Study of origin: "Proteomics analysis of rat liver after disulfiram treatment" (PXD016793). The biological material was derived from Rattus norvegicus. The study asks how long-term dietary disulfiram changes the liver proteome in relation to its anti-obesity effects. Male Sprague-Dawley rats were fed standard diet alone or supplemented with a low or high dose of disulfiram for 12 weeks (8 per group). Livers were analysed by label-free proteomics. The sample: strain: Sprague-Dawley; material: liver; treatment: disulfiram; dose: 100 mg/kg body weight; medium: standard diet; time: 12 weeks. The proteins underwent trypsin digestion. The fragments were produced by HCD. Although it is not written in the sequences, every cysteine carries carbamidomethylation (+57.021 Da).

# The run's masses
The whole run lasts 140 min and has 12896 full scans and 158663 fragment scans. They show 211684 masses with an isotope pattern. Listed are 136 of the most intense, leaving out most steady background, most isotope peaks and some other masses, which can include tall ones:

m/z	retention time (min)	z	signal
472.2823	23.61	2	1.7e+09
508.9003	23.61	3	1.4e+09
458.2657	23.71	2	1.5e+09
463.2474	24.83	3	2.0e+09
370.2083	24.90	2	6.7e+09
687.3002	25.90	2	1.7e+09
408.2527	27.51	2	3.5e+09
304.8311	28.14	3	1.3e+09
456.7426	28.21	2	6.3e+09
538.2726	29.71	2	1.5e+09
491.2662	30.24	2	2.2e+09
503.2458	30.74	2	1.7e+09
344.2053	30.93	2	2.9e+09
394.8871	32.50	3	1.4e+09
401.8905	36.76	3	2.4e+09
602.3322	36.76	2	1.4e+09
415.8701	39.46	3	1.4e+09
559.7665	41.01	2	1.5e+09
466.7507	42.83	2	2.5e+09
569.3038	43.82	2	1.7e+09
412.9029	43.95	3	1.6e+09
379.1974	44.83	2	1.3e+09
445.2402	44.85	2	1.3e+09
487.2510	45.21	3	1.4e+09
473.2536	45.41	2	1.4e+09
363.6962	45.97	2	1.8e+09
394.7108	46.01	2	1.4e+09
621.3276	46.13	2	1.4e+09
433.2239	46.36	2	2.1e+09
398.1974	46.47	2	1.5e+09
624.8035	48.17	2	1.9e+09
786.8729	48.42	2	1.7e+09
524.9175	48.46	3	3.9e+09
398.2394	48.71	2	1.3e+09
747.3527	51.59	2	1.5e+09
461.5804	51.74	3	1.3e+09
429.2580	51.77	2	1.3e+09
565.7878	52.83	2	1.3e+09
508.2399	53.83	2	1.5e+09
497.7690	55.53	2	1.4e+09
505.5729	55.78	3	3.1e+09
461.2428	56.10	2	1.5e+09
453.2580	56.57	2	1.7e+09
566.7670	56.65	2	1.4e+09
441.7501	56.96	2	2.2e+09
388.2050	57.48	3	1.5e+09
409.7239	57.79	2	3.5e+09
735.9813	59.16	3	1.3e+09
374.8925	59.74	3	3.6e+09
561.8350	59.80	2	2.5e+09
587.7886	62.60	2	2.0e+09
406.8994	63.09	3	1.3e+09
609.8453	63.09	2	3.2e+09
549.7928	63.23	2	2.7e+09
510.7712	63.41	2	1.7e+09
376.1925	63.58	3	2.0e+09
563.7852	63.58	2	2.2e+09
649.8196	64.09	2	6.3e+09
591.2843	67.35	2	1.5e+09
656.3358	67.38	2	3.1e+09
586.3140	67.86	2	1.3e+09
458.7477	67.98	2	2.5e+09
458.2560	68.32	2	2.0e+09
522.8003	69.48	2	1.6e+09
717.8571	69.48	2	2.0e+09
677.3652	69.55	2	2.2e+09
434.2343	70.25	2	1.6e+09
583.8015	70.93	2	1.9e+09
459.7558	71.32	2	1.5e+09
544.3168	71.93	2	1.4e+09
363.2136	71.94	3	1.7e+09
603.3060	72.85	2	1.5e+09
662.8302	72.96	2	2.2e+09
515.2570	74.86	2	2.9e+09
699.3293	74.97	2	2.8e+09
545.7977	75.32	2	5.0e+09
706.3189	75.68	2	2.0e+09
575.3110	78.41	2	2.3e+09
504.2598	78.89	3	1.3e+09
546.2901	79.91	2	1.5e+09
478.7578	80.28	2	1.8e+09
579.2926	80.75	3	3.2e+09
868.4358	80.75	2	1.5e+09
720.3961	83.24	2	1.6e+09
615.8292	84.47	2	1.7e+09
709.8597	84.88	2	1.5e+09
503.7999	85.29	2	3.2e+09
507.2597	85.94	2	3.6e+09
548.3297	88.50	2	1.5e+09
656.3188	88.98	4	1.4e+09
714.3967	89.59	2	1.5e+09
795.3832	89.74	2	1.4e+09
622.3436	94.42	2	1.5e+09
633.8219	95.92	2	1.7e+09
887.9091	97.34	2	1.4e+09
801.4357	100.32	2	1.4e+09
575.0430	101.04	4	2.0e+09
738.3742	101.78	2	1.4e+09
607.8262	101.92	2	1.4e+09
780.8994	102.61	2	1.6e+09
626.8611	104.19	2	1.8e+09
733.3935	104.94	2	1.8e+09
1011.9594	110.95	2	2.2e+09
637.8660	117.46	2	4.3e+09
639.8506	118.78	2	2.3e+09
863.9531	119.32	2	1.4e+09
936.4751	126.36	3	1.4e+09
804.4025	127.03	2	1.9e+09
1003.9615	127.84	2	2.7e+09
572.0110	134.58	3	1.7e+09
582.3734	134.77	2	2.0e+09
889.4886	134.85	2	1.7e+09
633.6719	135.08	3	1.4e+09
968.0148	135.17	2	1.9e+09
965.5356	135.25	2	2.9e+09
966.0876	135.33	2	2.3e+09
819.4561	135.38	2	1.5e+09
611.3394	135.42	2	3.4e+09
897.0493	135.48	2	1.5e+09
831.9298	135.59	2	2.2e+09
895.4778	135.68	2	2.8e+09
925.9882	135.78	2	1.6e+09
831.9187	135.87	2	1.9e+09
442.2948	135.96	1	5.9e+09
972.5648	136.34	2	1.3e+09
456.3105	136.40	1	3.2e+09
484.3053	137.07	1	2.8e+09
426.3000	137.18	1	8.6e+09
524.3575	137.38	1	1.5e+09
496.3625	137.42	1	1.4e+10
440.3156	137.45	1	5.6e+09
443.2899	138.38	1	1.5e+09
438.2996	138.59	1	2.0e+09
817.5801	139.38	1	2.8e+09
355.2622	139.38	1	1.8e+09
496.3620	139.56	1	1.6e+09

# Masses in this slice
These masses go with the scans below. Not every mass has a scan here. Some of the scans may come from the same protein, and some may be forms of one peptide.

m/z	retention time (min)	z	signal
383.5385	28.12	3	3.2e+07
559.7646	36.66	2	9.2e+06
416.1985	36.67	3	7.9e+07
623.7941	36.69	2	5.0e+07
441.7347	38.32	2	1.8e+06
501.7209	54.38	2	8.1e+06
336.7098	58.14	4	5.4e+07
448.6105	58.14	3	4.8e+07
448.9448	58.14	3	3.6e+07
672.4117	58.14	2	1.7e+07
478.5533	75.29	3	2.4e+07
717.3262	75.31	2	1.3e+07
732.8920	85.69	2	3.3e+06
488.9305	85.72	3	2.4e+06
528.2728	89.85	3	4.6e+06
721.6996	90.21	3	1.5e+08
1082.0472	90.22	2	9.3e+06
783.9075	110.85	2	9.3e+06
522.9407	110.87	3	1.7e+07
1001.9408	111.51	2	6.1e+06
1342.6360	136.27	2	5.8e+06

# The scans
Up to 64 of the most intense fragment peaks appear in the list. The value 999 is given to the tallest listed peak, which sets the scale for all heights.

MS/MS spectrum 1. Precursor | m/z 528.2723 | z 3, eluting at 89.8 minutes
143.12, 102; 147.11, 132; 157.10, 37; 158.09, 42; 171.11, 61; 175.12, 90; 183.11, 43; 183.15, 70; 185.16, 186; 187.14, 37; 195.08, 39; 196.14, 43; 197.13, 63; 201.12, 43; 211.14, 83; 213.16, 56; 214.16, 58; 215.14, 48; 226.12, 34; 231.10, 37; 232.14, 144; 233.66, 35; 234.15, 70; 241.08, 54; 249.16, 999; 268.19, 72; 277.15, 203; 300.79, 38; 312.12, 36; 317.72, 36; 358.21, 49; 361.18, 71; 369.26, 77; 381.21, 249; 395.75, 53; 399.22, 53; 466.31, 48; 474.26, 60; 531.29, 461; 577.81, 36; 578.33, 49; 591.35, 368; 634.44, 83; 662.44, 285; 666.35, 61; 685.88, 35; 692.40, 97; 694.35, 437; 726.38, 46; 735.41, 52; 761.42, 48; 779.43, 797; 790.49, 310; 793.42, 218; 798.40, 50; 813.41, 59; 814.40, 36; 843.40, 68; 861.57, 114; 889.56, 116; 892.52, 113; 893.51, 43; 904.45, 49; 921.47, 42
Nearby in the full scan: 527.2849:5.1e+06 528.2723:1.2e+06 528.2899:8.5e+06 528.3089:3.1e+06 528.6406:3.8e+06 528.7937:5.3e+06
Annotated peaks: y1 +K at 147.11, y6 at 798.40, y9++ +IDK at 577.81, b2-H2O at 241.08, b3-H2O at 312.12, a2 at 231.10
ID: EEAVIDKYM(+15.99)ELVK
ID confidence: high, 90%
Source protein: All-trans-retinol 13,14-reductase (Retsat, Q8VHE9)
Another precursor seems to contribute: YLSTPIFSK (2+, m/z 528.29): y2 at 234.15, b2 at 277.15, y3 at 381.21, y5 at 591.35, y6 at 692.40, y7 at 779.43, y8 at 892.52

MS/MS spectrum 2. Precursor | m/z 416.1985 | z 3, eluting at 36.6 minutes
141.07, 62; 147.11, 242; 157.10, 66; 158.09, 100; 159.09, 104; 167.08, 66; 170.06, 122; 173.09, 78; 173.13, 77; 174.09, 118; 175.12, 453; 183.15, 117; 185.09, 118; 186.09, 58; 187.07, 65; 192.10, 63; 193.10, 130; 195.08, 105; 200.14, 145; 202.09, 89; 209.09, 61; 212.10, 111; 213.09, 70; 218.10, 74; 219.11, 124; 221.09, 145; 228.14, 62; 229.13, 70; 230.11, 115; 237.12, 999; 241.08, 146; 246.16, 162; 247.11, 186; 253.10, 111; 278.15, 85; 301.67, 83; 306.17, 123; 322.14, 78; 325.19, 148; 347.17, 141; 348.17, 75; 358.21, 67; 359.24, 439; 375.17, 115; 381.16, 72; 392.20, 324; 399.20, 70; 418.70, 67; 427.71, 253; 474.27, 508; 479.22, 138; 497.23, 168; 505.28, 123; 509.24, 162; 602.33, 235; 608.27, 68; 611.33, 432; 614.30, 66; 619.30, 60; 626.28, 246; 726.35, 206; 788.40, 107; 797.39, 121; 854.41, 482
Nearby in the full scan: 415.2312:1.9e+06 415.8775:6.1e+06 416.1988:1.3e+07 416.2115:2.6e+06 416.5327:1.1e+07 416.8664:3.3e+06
Annotated peaks: y1 +R at 175.12, y2 +A at 246.16, y3 +L at 359.24, y4 +D at 474.27, y5 +H at 611.33, y5++ at 306.17, y6 +D at 726.35, y7 +A at 797.39, y7++ at 399.20, y8 +G at 854.41, y8++ at 427.71, y9++ +Y at 509.24, b3 +GAT at 230.11, y1-NH3 at 158.09, y2-NH3 at 229.13, y8-H2O++ at 418.70, b3-H2O at 212.10, b4-H2O at 375.17, internal-TYG at 322.14
ID: GATYGADHDLAR
ID confidence: very high, 99%
Source protein: All-trans-retinol 13,14-reductase (Retsat, Q8VHE9)

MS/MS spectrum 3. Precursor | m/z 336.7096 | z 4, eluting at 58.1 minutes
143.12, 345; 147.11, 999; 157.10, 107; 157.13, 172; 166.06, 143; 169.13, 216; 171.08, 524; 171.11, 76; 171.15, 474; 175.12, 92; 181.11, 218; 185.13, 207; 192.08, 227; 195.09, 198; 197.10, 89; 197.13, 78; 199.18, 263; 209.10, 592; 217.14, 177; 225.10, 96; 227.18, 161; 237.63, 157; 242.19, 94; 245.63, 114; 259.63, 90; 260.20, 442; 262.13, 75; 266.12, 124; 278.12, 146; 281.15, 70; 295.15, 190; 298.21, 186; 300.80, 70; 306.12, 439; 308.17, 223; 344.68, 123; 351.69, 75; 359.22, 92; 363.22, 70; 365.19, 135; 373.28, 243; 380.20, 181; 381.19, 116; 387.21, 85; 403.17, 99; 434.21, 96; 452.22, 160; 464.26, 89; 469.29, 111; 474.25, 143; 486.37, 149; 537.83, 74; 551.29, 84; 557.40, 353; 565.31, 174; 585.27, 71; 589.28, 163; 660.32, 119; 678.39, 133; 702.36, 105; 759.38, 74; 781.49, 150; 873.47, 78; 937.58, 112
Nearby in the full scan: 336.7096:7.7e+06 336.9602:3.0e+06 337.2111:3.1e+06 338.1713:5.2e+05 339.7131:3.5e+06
Annotated peaks: y1 +K at 147.11, y2 +L at 260.20, y3 +L at 373.28, y4 +I at 486.37, y5 +A at 557.40, y7 +SH at 781.49, y9 +GV at 937.58, y9++ at 469.29, y10++ +H at 537.83, b5 at 464.26, a2 at 171.15, a3 at 242.19, internal-AHG at 266.12, internal-AIL at 298.21, internal-VAH at 308.17, internal-VAHG at 365.19, internal-HGVS at 381.19
ID: VVAHGVSHAILLK
ID confidence: very high, 99%
Source protein: All-trans-retinol 13,14-reductase (Retsat, Q8VHE9)

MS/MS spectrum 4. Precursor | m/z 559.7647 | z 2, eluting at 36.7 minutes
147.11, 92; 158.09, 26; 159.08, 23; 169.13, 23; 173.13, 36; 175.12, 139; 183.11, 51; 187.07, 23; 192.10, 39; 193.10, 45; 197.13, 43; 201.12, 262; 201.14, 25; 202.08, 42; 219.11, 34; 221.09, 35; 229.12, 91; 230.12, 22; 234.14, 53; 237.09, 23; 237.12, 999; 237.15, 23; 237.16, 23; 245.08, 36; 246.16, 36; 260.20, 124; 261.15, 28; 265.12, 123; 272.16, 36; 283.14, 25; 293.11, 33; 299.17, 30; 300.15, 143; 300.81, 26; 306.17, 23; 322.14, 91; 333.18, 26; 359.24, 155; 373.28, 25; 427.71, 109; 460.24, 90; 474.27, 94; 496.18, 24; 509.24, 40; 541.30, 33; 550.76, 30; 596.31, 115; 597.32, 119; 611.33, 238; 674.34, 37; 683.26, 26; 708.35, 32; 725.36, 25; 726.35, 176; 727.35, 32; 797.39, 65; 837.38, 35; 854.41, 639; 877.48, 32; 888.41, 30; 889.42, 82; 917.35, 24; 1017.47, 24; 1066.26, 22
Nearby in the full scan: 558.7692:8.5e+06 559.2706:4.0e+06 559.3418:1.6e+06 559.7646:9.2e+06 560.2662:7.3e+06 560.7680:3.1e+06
Compared with scan 2, this peptide measures about 128.06 Da lighter. The two peak together, so the shorter may have broken off the longer in the ion source. Shared peaks include that scan's y4, y5, y5++, y6, y7, y8, y8++ and y9++.
Annotated peaks: y1 +R at 175.12, y2 +A at 246.16, y3 +L at 359.24, y4 +D at 474.27, y5 +H at 611.33, y5++ at 306.17, y6 +D at 726.35, y7 +A at 797.39, y8 +G at 854.41, y8++ at 427.71, y9 +Y at 1017.47, y9++ at 509.24, b2 +TY at 265.12, b3 +G at 322.14, y1-NH3 at 158.09, y6-H2O at 708.35, y8-NH3 at 837.38, a2 at 237.12, parent-H2O++ at 550.76, internal-AD-CO at 159.08, internal-AD at 187.07, internal-YG-CO at 193.10, internal-DL-CO at 201.12, internal-YG at 221.09, internal-DL at 229.12, internal-DLA at 300.15, internal-DL isotope at 230.12
ID: TYGADHDLAR
ID confidence: very high, 99%
Source protein: All-trans-retinol 13,14-reductase (Retsat, Q8VHE9)

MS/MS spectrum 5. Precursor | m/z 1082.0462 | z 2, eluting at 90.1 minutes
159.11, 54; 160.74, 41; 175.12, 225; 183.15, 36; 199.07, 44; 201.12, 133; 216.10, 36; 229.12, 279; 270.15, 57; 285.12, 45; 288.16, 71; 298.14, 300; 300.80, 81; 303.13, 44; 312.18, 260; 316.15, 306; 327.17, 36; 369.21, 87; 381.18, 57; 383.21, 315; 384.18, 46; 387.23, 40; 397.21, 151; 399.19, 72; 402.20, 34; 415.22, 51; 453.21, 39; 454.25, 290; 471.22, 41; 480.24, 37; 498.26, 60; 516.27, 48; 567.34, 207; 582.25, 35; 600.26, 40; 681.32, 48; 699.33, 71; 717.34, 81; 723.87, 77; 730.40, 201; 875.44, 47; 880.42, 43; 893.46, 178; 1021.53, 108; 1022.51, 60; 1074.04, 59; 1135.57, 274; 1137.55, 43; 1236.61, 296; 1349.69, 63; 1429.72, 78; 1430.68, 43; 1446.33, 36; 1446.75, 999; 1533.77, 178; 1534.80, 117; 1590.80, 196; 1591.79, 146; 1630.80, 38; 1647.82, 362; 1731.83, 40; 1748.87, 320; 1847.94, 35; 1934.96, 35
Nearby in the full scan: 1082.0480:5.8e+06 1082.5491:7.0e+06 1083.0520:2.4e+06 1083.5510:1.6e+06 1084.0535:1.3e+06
Annotated peaks: y1 +R at 175.12, y2 +H at 312.18, y3 +A at 383.21, y4 +A at 454.25, y5 +L at 567.34, y6 +Y at 730.40, y7 +Y at 893.46, y8 +Q at 1021.53, y9 +N at 1135.57, y10 +T at 1236.61, y11 +L at 1349.69, y12 +P at 1446.75, y12++ at 723.87, y13 +S at 1533.77, y14 +G at 1590.80, y15 +G at 1647.82, y16 +T at 1748.87, y17 +V at 1847.94, y18 +S at 1934.96, b2 +VE at 229.12, b3 +S at 316.15, b4 +V at 415.22, b5 +T at 516.27, b8 +GGS at 717.34, y12-NH3 at 1429.72, y15-NH3 at 1630.80, y16-NH3 at 1731.83, b3-H2O at 298.14, b4-H2O at 397.21, b5-H2O at 498.26, b8-H2O at 699.33, a2 at 201.12, a3 at 288.16, a4 at 387.23, internal-TN at 216.10, internal-TGGS at 303.13
ID: VESVTGGSPLTNQYYLAAHR
ID confidence: very high, 99%
Source protein: All-trans-retinol 13,14-reductase (Retsat, Q8VHE9)

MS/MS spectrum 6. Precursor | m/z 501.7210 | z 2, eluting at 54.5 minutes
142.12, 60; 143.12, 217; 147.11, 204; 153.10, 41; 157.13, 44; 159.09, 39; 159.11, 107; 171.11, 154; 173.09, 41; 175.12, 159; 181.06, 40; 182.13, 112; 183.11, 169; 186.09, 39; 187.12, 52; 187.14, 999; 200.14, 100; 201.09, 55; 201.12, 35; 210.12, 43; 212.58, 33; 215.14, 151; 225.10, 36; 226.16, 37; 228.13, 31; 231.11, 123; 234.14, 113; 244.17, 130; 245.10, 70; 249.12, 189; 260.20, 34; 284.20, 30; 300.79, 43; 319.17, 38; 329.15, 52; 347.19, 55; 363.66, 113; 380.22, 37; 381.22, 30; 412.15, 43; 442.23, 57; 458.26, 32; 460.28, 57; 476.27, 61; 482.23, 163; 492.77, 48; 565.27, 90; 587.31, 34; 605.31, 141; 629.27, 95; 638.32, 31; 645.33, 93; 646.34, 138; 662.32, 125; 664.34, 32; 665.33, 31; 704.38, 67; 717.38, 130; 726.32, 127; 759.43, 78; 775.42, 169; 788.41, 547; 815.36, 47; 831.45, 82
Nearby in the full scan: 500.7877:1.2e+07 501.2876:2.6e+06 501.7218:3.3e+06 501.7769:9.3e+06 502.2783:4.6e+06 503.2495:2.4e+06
Annotated peaks: y1 +R at 175.12, y3 +SG at 319.17, y4 +Y at 482.23, y5 +M(+15.99) at 629.27, y6 +P at 726.32, y6++ at 363.66, y5-CH4SO at 565.27, y6-CH4SO at 662.32, a2 at 249.12
ID: EFPM(+15.99)YSGR
ID confidence: high, 90%
Source protein: All-trans-retinol 13,14-reductase (Retsat, Q8VHE9)
Another precursor seems to contribute: QVAVEELSK (2+, m/z 501.78): y1 at 147.11, b2 at 228.13, y2 at 234.14, y4 at 476.27, y5 at 605.31, y6 at 704.38, y7 at 775.42

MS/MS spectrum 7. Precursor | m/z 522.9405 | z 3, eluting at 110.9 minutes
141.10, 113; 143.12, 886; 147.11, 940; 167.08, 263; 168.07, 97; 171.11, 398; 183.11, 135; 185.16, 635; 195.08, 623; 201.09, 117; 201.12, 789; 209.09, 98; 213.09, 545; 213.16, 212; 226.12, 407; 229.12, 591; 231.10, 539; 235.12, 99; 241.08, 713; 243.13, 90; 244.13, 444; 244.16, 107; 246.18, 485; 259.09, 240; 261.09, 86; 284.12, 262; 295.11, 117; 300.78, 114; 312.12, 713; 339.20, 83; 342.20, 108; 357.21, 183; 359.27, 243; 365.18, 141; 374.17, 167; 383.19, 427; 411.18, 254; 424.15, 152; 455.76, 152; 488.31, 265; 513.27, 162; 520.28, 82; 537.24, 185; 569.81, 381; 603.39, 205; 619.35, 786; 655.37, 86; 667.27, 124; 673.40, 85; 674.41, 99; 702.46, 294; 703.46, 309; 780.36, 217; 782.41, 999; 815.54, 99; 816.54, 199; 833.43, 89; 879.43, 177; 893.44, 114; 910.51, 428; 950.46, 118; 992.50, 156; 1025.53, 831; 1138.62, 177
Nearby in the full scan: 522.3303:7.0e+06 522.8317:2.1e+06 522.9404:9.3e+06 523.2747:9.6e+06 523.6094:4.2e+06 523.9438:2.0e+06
Against scan 1, the neutral mass is about 16.00 Da lighter. Shared peaks include that scan's y1. Shifted by that mass, divided by the ion's charge: that scan's y6 to 782.41, y9++ to 569.81.
Annotated peaks: y1 +K at 147.11, y2 +V at 246.18, y3 +L at 359.27, y4 +E at 488.31, y5 +M at 619.35, y6 +Y at 782.41, y7 +K at 910.51, y7++ at 455.76, y8 +D at 1025.53, y8++ at 513.27, y9 +I at 1138.62, y9++ at 569.81, b2 +EE at 259.09, y6-NH3++ at 383.19, b2-H2O at 241.08, b3-H2O at 312.12, b4-H2O at 411.18, a2 at 231.10, internal-AV-CO at 143.12, internal-AV at 171.11, internal-VI-CO at 185.16, internal-EA at 201.09, internal-ID-CO at 201.12, internal-VI at 213.16, internal-ID at 229.12, internal-EL at 243.13, internal-DK at 244.13, internal-ME at 261.09, internal-YM at 295.11, internal-ELV at 342.20, internal-IDK at 357.21, internal-MEL at 374.17, internal-YME at 424.15, internal-IDKY at 520.28, internal-YMEL at 537.24
ID: EEAVIDKYMELVK
ID confidence: very high, 99%
Source protein: All-trans-retinol 13,14-reductase (Retsat, Q8VHE9)

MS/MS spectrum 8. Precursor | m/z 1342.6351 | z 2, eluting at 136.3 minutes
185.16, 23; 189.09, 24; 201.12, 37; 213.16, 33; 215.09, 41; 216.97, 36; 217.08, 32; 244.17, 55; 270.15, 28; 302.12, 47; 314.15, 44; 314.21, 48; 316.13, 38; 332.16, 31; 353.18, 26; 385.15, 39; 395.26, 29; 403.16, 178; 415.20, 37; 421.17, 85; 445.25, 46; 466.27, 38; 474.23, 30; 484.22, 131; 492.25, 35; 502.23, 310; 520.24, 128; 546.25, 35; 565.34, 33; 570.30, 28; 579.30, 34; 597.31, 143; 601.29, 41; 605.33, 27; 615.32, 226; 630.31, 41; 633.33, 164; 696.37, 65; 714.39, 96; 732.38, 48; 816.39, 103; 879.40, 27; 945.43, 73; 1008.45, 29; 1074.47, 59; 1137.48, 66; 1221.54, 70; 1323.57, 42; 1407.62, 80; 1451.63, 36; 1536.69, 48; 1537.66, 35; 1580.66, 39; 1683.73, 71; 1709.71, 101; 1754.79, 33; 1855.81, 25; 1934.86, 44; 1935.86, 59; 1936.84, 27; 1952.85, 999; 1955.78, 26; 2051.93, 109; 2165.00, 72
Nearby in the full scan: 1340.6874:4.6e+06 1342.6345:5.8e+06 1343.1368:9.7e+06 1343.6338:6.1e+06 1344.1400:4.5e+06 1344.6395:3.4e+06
Annotated peaks: y2 +PK at 244.17, y5 +QEE at 630.31, y6 +W at 816.39, y7 +E at 945.43, y8 +E at 1074.47, y9 +F at 1221.54, y10 +W at 1407.62, y12 +FE at 1683.73, y14 +TA at 1855.81, y15 +P at 1952.85, y16 +V at 2051.93, y17 +L at 2165.00, b2 +ST at 189.09, b4 +MT at 421.17, b5 +V at 520.24, b6 +L at 633.33, y15-H2O at 1934.86, b3-H2O at 302.12, b4-H2O at 403.16, b5-H2O at 502.23, b6-H2O at 615.32, b7-H2O at 714.39, a5 at 492.25, a6 at 605.33, internal-VL-CO at 185.16, internal-TV at 201.12, internal-VL at 213.16, internal-PTA at 270.15, internal-MTV-H2O at 314.15, internal-TVL at 314.21, internal-MTV at 332.16, internal-MTVL at 445.25, y15-H2O isotope at 1935.86
ID: STMTVLVPTAFEWFEEWQEEPK
ID confidence: very high, 99%
Source protein: All-trans-retinol 13,14-reductase (Retsat, Q8VHE9)

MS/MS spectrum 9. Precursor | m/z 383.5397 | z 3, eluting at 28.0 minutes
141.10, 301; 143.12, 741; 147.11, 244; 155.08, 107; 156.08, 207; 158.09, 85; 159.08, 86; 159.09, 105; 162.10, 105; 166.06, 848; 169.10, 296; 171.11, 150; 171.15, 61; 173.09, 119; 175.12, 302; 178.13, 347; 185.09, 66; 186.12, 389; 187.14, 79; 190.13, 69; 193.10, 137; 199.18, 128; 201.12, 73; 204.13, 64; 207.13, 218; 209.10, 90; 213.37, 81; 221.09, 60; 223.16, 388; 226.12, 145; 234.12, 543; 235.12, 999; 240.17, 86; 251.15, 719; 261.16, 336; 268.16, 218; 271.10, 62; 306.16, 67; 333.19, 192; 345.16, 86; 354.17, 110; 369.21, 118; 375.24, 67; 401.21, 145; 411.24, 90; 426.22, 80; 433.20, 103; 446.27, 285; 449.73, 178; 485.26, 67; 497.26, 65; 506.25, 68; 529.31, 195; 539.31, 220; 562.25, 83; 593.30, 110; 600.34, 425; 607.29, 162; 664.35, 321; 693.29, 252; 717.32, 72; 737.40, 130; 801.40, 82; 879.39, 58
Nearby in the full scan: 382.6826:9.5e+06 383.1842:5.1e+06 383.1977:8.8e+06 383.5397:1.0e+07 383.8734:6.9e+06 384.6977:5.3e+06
Annotated peaks: y1 +R at 175.12, y3 +SL at 375.24, y4 +A at 446.27, y5 +M(+15.99) at 593.30, y6 +A at 664.35, y7 +H at 801.40, y7++ at 401.21, y8++ +P at 449.73, b2 +LH at 251.15, b4 +PH at 485.26, y1-NH3 at 158.09, y5-CH4SO at 529.31, y6-CH4SO at 600.34, y7-CH4SO at 737.40, y7-CH4SO++ at 369.21, a2 at 223.16, internal-PHA at 306.16
ID: LHPHAM(+15.99)ASLR
ID confidence: very high, 99%
Source protein: All-trans-retinol 13,14-reductase (Retsat, Q8VHE9)

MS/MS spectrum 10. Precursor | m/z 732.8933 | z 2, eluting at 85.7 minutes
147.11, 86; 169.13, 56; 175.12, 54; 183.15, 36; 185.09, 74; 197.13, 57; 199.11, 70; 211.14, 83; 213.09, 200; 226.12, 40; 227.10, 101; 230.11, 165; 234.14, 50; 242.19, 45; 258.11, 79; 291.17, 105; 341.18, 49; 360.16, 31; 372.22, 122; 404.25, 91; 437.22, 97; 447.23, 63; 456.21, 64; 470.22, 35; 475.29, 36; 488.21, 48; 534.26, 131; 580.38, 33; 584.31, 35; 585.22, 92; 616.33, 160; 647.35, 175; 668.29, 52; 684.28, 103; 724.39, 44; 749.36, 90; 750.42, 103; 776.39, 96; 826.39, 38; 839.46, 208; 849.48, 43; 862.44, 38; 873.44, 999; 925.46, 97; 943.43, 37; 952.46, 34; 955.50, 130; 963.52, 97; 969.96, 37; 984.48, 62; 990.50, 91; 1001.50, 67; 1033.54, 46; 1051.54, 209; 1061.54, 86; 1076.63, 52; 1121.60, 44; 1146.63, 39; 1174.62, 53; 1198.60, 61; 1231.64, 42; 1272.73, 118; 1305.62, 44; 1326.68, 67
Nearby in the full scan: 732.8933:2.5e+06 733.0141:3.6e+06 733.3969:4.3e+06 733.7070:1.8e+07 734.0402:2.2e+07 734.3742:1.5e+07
Annotated peaks: y1 +K at 147.11, y2 +S at 234.14, y3 +G at 291.17, y4 +L at 404.25, y5 +A at 475.29, b6 at 749.36, b7 +L at 862.44, b8 +Q at 990.50, b9 +A at 1061.54, b10 +L at 1174.62, b11 +G at 1231.64, b11++ at 616.33, a9 at 1033.54, a10 at 1146.63
ID: RNLYSDLQALGSK
ID confidence: very high, 99%
Source protein: All-trans-retinol 13,14-reductase (Retsat, Q8VHE9)
Another precursor seems to contribute: VGVKPVGSDPDFQPELSGAGSR (3+, m/z 733.71): y1 at 175.12, y5 at 447.23, y6 at 534.26, b6 at 580.38, y7 at 647.35, y8 at 776.39, b9 at 839.46, y9 at 873.44, y10 at 1001.50, b11 at 1051.54, b12 at 1198.60

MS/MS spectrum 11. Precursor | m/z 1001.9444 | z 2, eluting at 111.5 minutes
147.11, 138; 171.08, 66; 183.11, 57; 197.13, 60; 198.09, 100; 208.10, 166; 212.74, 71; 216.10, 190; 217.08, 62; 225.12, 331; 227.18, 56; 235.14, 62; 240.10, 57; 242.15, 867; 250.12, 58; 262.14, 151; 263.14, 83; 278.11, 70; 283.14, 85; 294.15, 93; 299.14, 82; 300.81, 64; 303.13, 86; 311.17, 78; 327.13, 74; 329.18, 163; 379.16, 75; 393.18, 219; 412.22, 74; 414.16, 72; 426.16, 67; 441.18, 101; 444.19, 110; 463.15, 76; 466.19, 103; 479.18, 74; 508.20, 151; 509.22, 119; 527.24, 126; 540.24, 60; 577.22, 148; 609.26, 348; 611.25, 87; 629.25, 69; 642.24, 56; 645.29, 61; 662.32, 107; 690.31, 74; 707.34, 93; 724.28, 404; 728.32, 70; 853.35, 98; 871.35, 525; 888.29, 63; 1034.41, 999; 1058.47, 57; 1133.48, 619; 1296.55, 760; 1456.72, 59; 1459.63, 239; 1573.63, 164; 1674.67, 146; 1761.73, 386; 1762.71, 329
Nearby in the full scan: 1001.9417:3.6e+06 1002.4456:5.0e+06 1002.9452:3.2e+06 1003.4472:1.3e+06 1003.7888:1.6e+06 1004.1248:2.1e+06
Annotated peaks: y1 +K at 147.11, y2 +D at 262.14, y3 +M at 393.18, y4 +D at 508.20, y5 +T at 609.26, y6 +D at 724.28, y7 +F at 871.35, y8 +Y at 1034.41, y9 +V at 1133.48, y10 +Y at 1296.55, y11 +Y at 1459.63, y12 +N at 1573.63, y13 +T at 1674.67, y14 +S at 1761.73, b2 +LQ at 242.15, b3 +S at 329.18, b6 +TNY at 707.34, y7-H2O at 853.35, b2-NH3 at 225.12, b3-H2O at 311.17, b4-H2O at 412.22, b5-NH3 at 527.24, b6-NH3 at 690.31, internal-QS-H2O at 198.09, internal-QS at 216.10, internal-DT at 217.08, internal-YV-CO at 235.14, internal-NY-CO at 250.12, internal-YV at 263.14, internal-NY at 278.11, internal-STN at 303.13, internal-YY at 327.13, internal-TNY at 379.16, internal-NYY at 441.18, internal-DTDM at 463.15, internal-STNY at 466.19, internal-FDTD at 479.18, internal-NYYV at 540.24
ID: LQSTNYYVYFDTDMDK
ID confidence: very high, 99%
Source protein: All-trans-retinol 13,14-reductase (Retsat, Q8VHE9)

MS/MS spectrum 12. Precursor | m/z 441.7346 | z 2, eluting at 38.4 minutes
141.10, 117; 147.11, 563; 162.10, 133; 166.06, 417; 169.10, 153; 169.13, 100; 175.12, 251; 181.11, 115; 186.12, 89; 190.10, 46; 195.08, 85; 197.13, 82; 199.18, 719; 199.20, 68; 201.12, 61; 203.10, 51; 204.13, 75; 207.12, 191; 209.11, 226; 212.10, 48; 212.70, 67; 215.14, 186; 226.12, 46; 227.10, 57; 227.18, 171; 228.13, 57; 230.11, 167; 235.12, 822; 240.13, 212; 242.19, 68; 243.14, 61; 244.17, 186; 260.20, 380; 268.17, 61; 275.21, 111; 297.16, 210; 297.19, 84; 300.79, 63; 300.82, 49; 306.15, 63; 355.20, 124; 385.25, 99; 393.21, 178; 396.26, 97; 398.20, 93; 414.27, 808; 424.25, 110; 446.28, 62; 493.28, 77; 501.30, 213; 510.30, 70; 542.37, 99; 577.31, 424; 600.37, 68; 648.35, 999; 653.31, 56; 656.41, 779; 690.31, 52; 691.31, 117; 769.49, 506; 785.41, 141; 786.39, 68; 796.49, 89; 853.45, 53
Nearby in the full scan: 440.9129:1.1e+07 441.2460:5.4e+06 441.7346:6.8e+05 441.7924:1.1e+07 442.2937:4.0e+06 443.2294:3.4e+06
Annotated peaks: y1 +R at 175.12, y4 +ASL at 446.28, y5 +M at 577.31, y6 +A at 648.35, y7 +H at 785.41, y7++ at 393.21, b2 +PH at 235.12, b3 +A at 306.15, a2 at 207.12
ID: PHAMASLR
ID confidence: very high, 98%
Source protein: All-trans-retinol 13,14-reductase (Retsat, Q8VHE9)

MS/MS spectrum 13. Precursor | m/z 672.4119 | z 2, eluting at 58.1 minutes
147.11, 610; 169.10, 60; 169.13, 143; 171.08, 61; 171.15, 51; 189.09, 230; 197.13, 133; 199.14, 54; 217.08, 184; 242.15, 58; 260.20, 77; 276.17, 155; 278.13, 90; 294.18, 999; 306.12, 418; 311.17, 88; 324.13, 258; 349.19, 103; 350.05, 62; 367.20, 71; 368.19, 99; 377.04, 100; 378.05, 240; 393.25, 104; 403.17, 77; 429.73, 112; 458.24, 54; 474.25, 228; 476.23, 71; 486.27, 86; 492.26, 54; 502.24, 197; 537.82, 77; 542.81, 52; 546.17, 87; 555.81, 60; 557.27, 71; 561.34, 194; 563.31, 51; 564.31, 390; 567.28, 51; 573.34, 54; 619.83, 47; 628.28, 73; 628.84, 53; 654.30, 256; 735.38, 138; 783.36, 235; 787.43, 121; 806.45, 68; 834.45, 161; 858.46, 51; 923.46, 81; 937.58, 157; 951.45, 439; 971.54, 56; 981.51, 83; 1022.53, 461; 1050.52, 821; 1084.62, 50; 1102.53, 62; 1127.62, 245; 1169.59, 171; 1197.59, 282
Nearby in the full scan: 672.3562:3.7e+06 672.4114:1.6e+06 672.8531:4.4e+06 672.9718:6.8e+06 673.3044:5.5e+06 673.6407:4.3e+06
Same neutral mass as scan 3, at another charge and at about the same time. The peaks in common include scan 3's y1, y2, y9 and y10++.
Annotated peaks: y1 +K at 147.11, y2 +L at 260.20, y9 at 937.58, y10++ +H at 537.82, y11++ +A at 573.34, b2 +VV at 199.14, b9 at 858.46, b9++ at 429.73, b10 +I at 971.54, b10++ at 486.27, b11 +L at 1084.62, a2 at 171.15
ID: VVAHGVSHAILLK
ID confidence: very high, 99%
Source protein: All-trans-retinol 13,14-reductase (Retsat, Q8VHE9)

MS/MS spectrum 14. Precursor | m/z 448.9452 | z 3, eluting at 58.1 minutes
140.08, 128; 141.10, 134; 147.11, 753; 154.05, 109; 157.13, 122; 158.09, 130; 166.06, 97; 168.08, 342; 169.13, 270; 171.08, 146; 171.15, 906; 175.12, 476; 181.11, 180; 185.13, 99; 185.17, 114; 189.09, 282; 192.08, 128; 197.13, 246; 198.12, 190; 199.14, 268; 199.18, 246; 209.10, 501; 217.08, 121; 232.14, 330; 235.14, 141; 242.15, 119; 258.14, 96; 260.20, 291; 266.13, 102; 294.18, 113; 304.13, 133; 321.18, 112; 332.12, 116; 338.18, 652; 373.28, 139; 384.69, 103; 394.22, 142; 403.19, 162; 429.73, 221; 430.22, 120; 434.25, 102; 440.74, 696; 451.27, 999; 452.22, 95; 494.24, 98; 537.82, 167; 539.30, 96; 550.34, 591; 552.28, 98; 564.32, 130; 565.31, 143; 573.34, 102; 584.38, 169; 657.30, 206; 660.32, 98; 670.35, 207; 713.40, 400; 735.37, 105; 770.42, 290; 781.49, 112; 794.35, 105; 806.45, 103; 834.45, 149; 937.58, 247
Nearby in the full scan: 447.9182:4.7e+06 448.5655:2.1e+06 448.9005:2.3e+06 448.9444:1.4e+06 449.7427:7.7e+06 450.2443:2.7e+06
Annotated peaks: y1 +K at 147.11, y2 +L at 260.20, y3 +L at 373.28, y7 at 781.49, y9 +GV at 937.58, y10++ +H at 537.82, y11++ +A at 573.34, b2 +VV at 199.14, b8++ at 394.22, b9++ +A at 429.73, a2 at 171.15, internal-AHG at 266.13
ID: VVAHGVSHAILLK via the M+1 peak
ID confidence: very high, 99%
Source protein: All-trans-retinol 13,14-reductase (Retsat, Q8VHE9)

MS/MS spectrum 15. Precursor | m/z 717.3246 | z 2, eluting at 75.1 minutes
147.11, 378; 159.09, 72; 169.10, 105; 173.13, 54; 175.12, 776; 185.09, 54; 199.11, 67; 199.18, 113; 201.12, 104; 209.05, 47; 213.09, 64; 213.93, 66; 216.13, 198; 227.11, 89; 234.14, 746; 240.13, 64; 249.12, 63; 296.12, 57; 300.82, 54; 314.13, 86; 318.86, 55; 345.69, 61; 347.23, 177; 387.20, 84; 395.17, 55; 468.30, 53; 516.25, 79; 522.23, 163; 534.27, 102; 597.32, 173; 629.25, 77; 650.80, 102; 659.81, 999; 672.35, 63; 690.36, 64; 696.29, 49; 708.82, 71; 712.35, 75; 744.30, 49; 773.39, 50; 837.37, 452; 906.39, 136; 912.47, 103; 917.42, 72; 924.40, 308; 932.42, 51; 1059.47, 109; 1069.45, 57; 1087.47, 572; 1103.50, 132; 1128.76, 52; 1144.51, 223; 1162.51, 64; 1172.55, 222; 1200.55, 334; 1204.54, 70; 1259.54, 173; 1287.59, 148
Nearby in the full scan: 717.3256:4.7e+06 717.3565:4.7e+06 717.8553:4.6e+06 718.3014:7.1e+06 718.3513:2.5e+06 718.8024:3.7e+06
Annotated peaks: y1 +R at 175.12, y3 +PD at 387.20, y4 +F at 534.27, y5 +R at 690.36, y5++ at 345.69, y10++ at 659.81, b2 +DP at 213.09, b3 +T at 314.13, b5 +WE at 629.25, b6 +D at 744.30, b9 +RFP at 1144.51, b10 +D at 1259.54, y4-H2O at 516.25, y5-H2O at 672.35, y7-NH3 at 917.42, y8-NH3 at 1103.50, y9-NH3 at 1204.54, y10-H2O++ at 650.80, b3-H2O at 296.12, a2 at 185.09, parent-NH3++ at 708.82, Imm-W at 159.09
ID: DPTWEDRFPDR
ID confidence: very high, 99%
Source protein: All-trans-retinol 13,14-reductase (Retsat, Q8VHE9)
Another precursor seems to contribute: SRYDSIDSYLSK (2+, m/z 717.35): y1 at 147.11, y2 at 234.14, y3 at 347.23, b4 at 522.23, y5 at 597.32, y6 at 712.35, b7 at 837.37, y8 at 912.47, b8 at 924.40, b9 at 1087.47, b10 at 1200.55, b11 at 1287.59

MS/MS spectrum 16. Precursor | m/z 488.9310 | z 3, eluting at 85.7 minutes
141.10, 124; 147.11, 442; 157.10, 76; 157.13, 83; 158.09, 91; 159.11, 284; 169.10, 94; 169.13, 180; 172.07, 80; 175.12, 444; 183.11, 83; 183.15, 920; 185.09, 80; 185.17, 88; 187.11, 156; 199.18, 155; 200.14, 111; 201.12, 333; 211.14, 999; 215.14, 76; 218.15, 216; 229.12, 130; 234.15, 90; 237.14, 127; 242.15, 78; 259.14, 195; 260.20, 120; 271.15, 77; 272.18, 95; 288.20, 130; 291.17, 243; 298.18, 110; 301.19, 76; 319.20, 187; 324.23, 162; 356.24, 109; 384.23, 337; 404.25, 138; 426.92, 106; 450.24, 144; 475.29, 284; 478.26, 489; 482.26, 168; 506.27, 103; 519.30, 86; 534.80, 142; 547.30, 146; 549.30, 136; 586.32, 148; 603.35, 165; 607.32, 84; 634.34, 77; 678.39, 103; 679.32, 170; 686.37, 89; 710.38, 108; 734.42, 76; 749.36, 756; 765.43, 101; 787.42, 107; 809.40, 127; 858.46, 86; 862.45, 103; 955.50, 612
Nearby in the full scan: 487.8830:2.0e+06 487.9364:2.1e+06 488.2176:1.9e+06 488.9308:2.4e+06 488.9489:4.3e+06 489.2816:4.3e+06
The same neutral mass as scan 10, at another charge and at about the same time. Recurring here: scan 10's b6, b7, y1, y2, y3, y4 and y5.
Annotated peaks: y1 +K at 147.11, y2 +S at 234.15, y3 +G at 291.17, y4 +L at 404.25, y5 +A at 475.29, y6 +Q at 603.35, b2 +RN at 271.15, b3 +L at 384.23, b4 +Y at 547.30, b5 +S at 634.34, b6 +D at 749.36, b7 +L at 862.45, y6-NH3 at 586.32, b11-H2O++ at 607.32, a3 at 356.24, a4 at 519.30, internal-ALG at 242.15
ID: RNLYSDLQALGSK
ID confidence: very high, 99%
Source protein: All-trans-retinol 13,14-reductase (Retsat, Q8VHE9)
Another precursor seems to contribute: VSPLLPATHVTMAK (3+, m/z 488.95): b2 at 187.11, y2 at 218.15, y4 at 450.24, y5 at 549.30, y6 at 686.37, y9 at 955.50

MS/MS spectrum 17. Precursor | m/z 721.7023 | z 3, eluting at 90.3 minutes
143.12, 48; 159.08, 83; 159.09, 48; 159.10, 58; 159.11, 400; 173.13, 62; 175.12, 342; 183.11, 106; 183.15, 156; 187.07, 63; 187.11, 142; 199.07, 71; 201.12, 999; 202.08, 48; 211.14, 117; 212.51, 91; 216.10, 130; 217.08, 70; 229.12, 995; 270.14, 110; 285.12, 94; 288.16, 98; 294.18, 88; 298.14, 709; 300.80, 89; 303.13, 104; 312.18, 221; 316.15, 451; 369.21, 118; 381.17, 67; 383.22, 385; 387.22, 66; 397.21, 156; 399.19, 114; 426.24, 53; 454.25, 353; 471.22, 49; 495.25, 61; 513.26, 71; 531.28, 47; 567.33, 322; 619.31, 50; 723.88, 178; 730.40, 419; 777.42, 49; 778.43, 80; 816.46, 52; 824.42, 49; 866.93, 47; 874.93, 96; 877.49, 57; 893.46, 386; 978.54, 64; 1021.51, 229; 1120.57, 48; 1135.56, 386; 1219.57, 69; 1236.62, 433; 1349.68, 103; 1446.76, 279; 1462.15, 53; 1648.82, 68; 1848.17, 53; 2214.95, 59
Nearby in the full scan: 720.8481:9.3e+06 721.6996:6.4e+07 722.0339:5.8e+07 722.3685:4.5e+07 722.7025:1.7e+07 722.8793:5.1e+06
Same neutral mass as scan 5, at another charge and at about the same time. Recurring here: that scan's y6, y7, y8, y9, y10, y11, y12 and y12++.
Annotated peaks: y1 +R at 175.12, y2 +H at 312.18, y3 +A at 383.22, y4 +A at 454.25, y5 +L at 567.33, y6 +Y at 730.40, y7 +Y at 893.46, y8 +Q at 1021.51, y9 +N at 1135.56, y10 +T at 1236.62, y11 +L at 1349.68, y12 +P at 1446.76, y12++ at 723.88, y15++ +GGS at 824.42, y16++ +T at 874.93, b2 +VE at 229.12, b3 +S at 316.15, y10-NH3 at 1219.57, b3-H2O at 298.14, b4-H2O at 397.21, a2 at 201.12, a3 at 288.16, internal-TG at 159.08, internal-SV-CO at 159.11, internal-PL-CO at 183.15, internal-SV at 187.11, internal-ES-H2O at 199.07, internal-GGS at 202.08, internal-PL at 211.14, internal-TN at 216.10, internal-ES at 217.08, internal-TGGS at 303.13
ID: VESVTGGSPLTNQYYLAAHR
ID confidence: very high, 99%
Source protein: All-trans-retinol 13,14-reductase (Retsat, Q8VHE9)

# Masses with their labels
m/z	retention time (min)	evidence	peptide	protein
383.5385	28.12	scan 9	LHPHAM(+15.99)ASLR	Retsat
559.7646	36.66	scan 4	TYGADHDLAR	Retsat
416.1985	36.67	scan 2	GATYGADHDLAR	Retsat
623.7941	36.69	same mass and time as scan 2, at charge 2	GATYGADHDLAR	Retsat
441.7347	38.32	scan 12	PHAMASLR	Retsat
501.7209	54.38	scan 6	EFPM(+15.99)YSGR	Retsat
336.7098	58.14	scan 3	VVAHGVSHAILLK	Retsat
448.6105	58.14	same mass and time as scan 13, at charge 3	VVAHGVSHAILLK	Retsat
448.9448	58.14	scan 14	VVAHGVSHAILLK via the M+1 peak	Retsat
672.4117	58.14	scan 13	VVAHGVSHAILLK	Retsat
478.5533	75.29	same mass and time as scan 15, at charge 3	DPTWEDRFPDR	Retsat
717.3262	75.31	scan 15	DPTWEDRFPDR	Retsat
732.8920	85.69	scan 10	RNLYSDLQALGSK	Retsat
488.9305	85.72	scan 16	RNLYSDLQALGSK	Retsat
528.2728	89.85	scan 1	EEAVIDKYM(+15.99)ELVK	Retsat
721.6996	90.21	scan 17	VESVTGGSPLTNQYYLAAHR	Retsat
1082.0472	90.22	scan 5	VESVTGGSPLTNQYYLAAHR	Retsat
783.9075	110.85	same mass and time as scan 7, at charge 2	EEAVIDKYMELVK	Retsat
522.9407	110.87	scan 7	EEAVIDKYMELVK	Retsat
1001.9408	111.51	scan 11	LQSTNYYVYFDTDMDK	Retsat
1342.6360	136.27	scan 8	STMTVLVPTAFEWFEEWQEEPK	Retsat

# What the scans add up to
- Scans 1, 2, 3, 4, 5, 6, 7, 8, 9, 10, 11, 12, 13, 14, 15, 16 and 17: 12 peptides of All-trans-retinol 13,14-reductase (Retsat, Q8VHE9). These scans cover residues 165-172, 186-211, 402-417, 446-478, 511-552 and 589-601 of its 609 residues.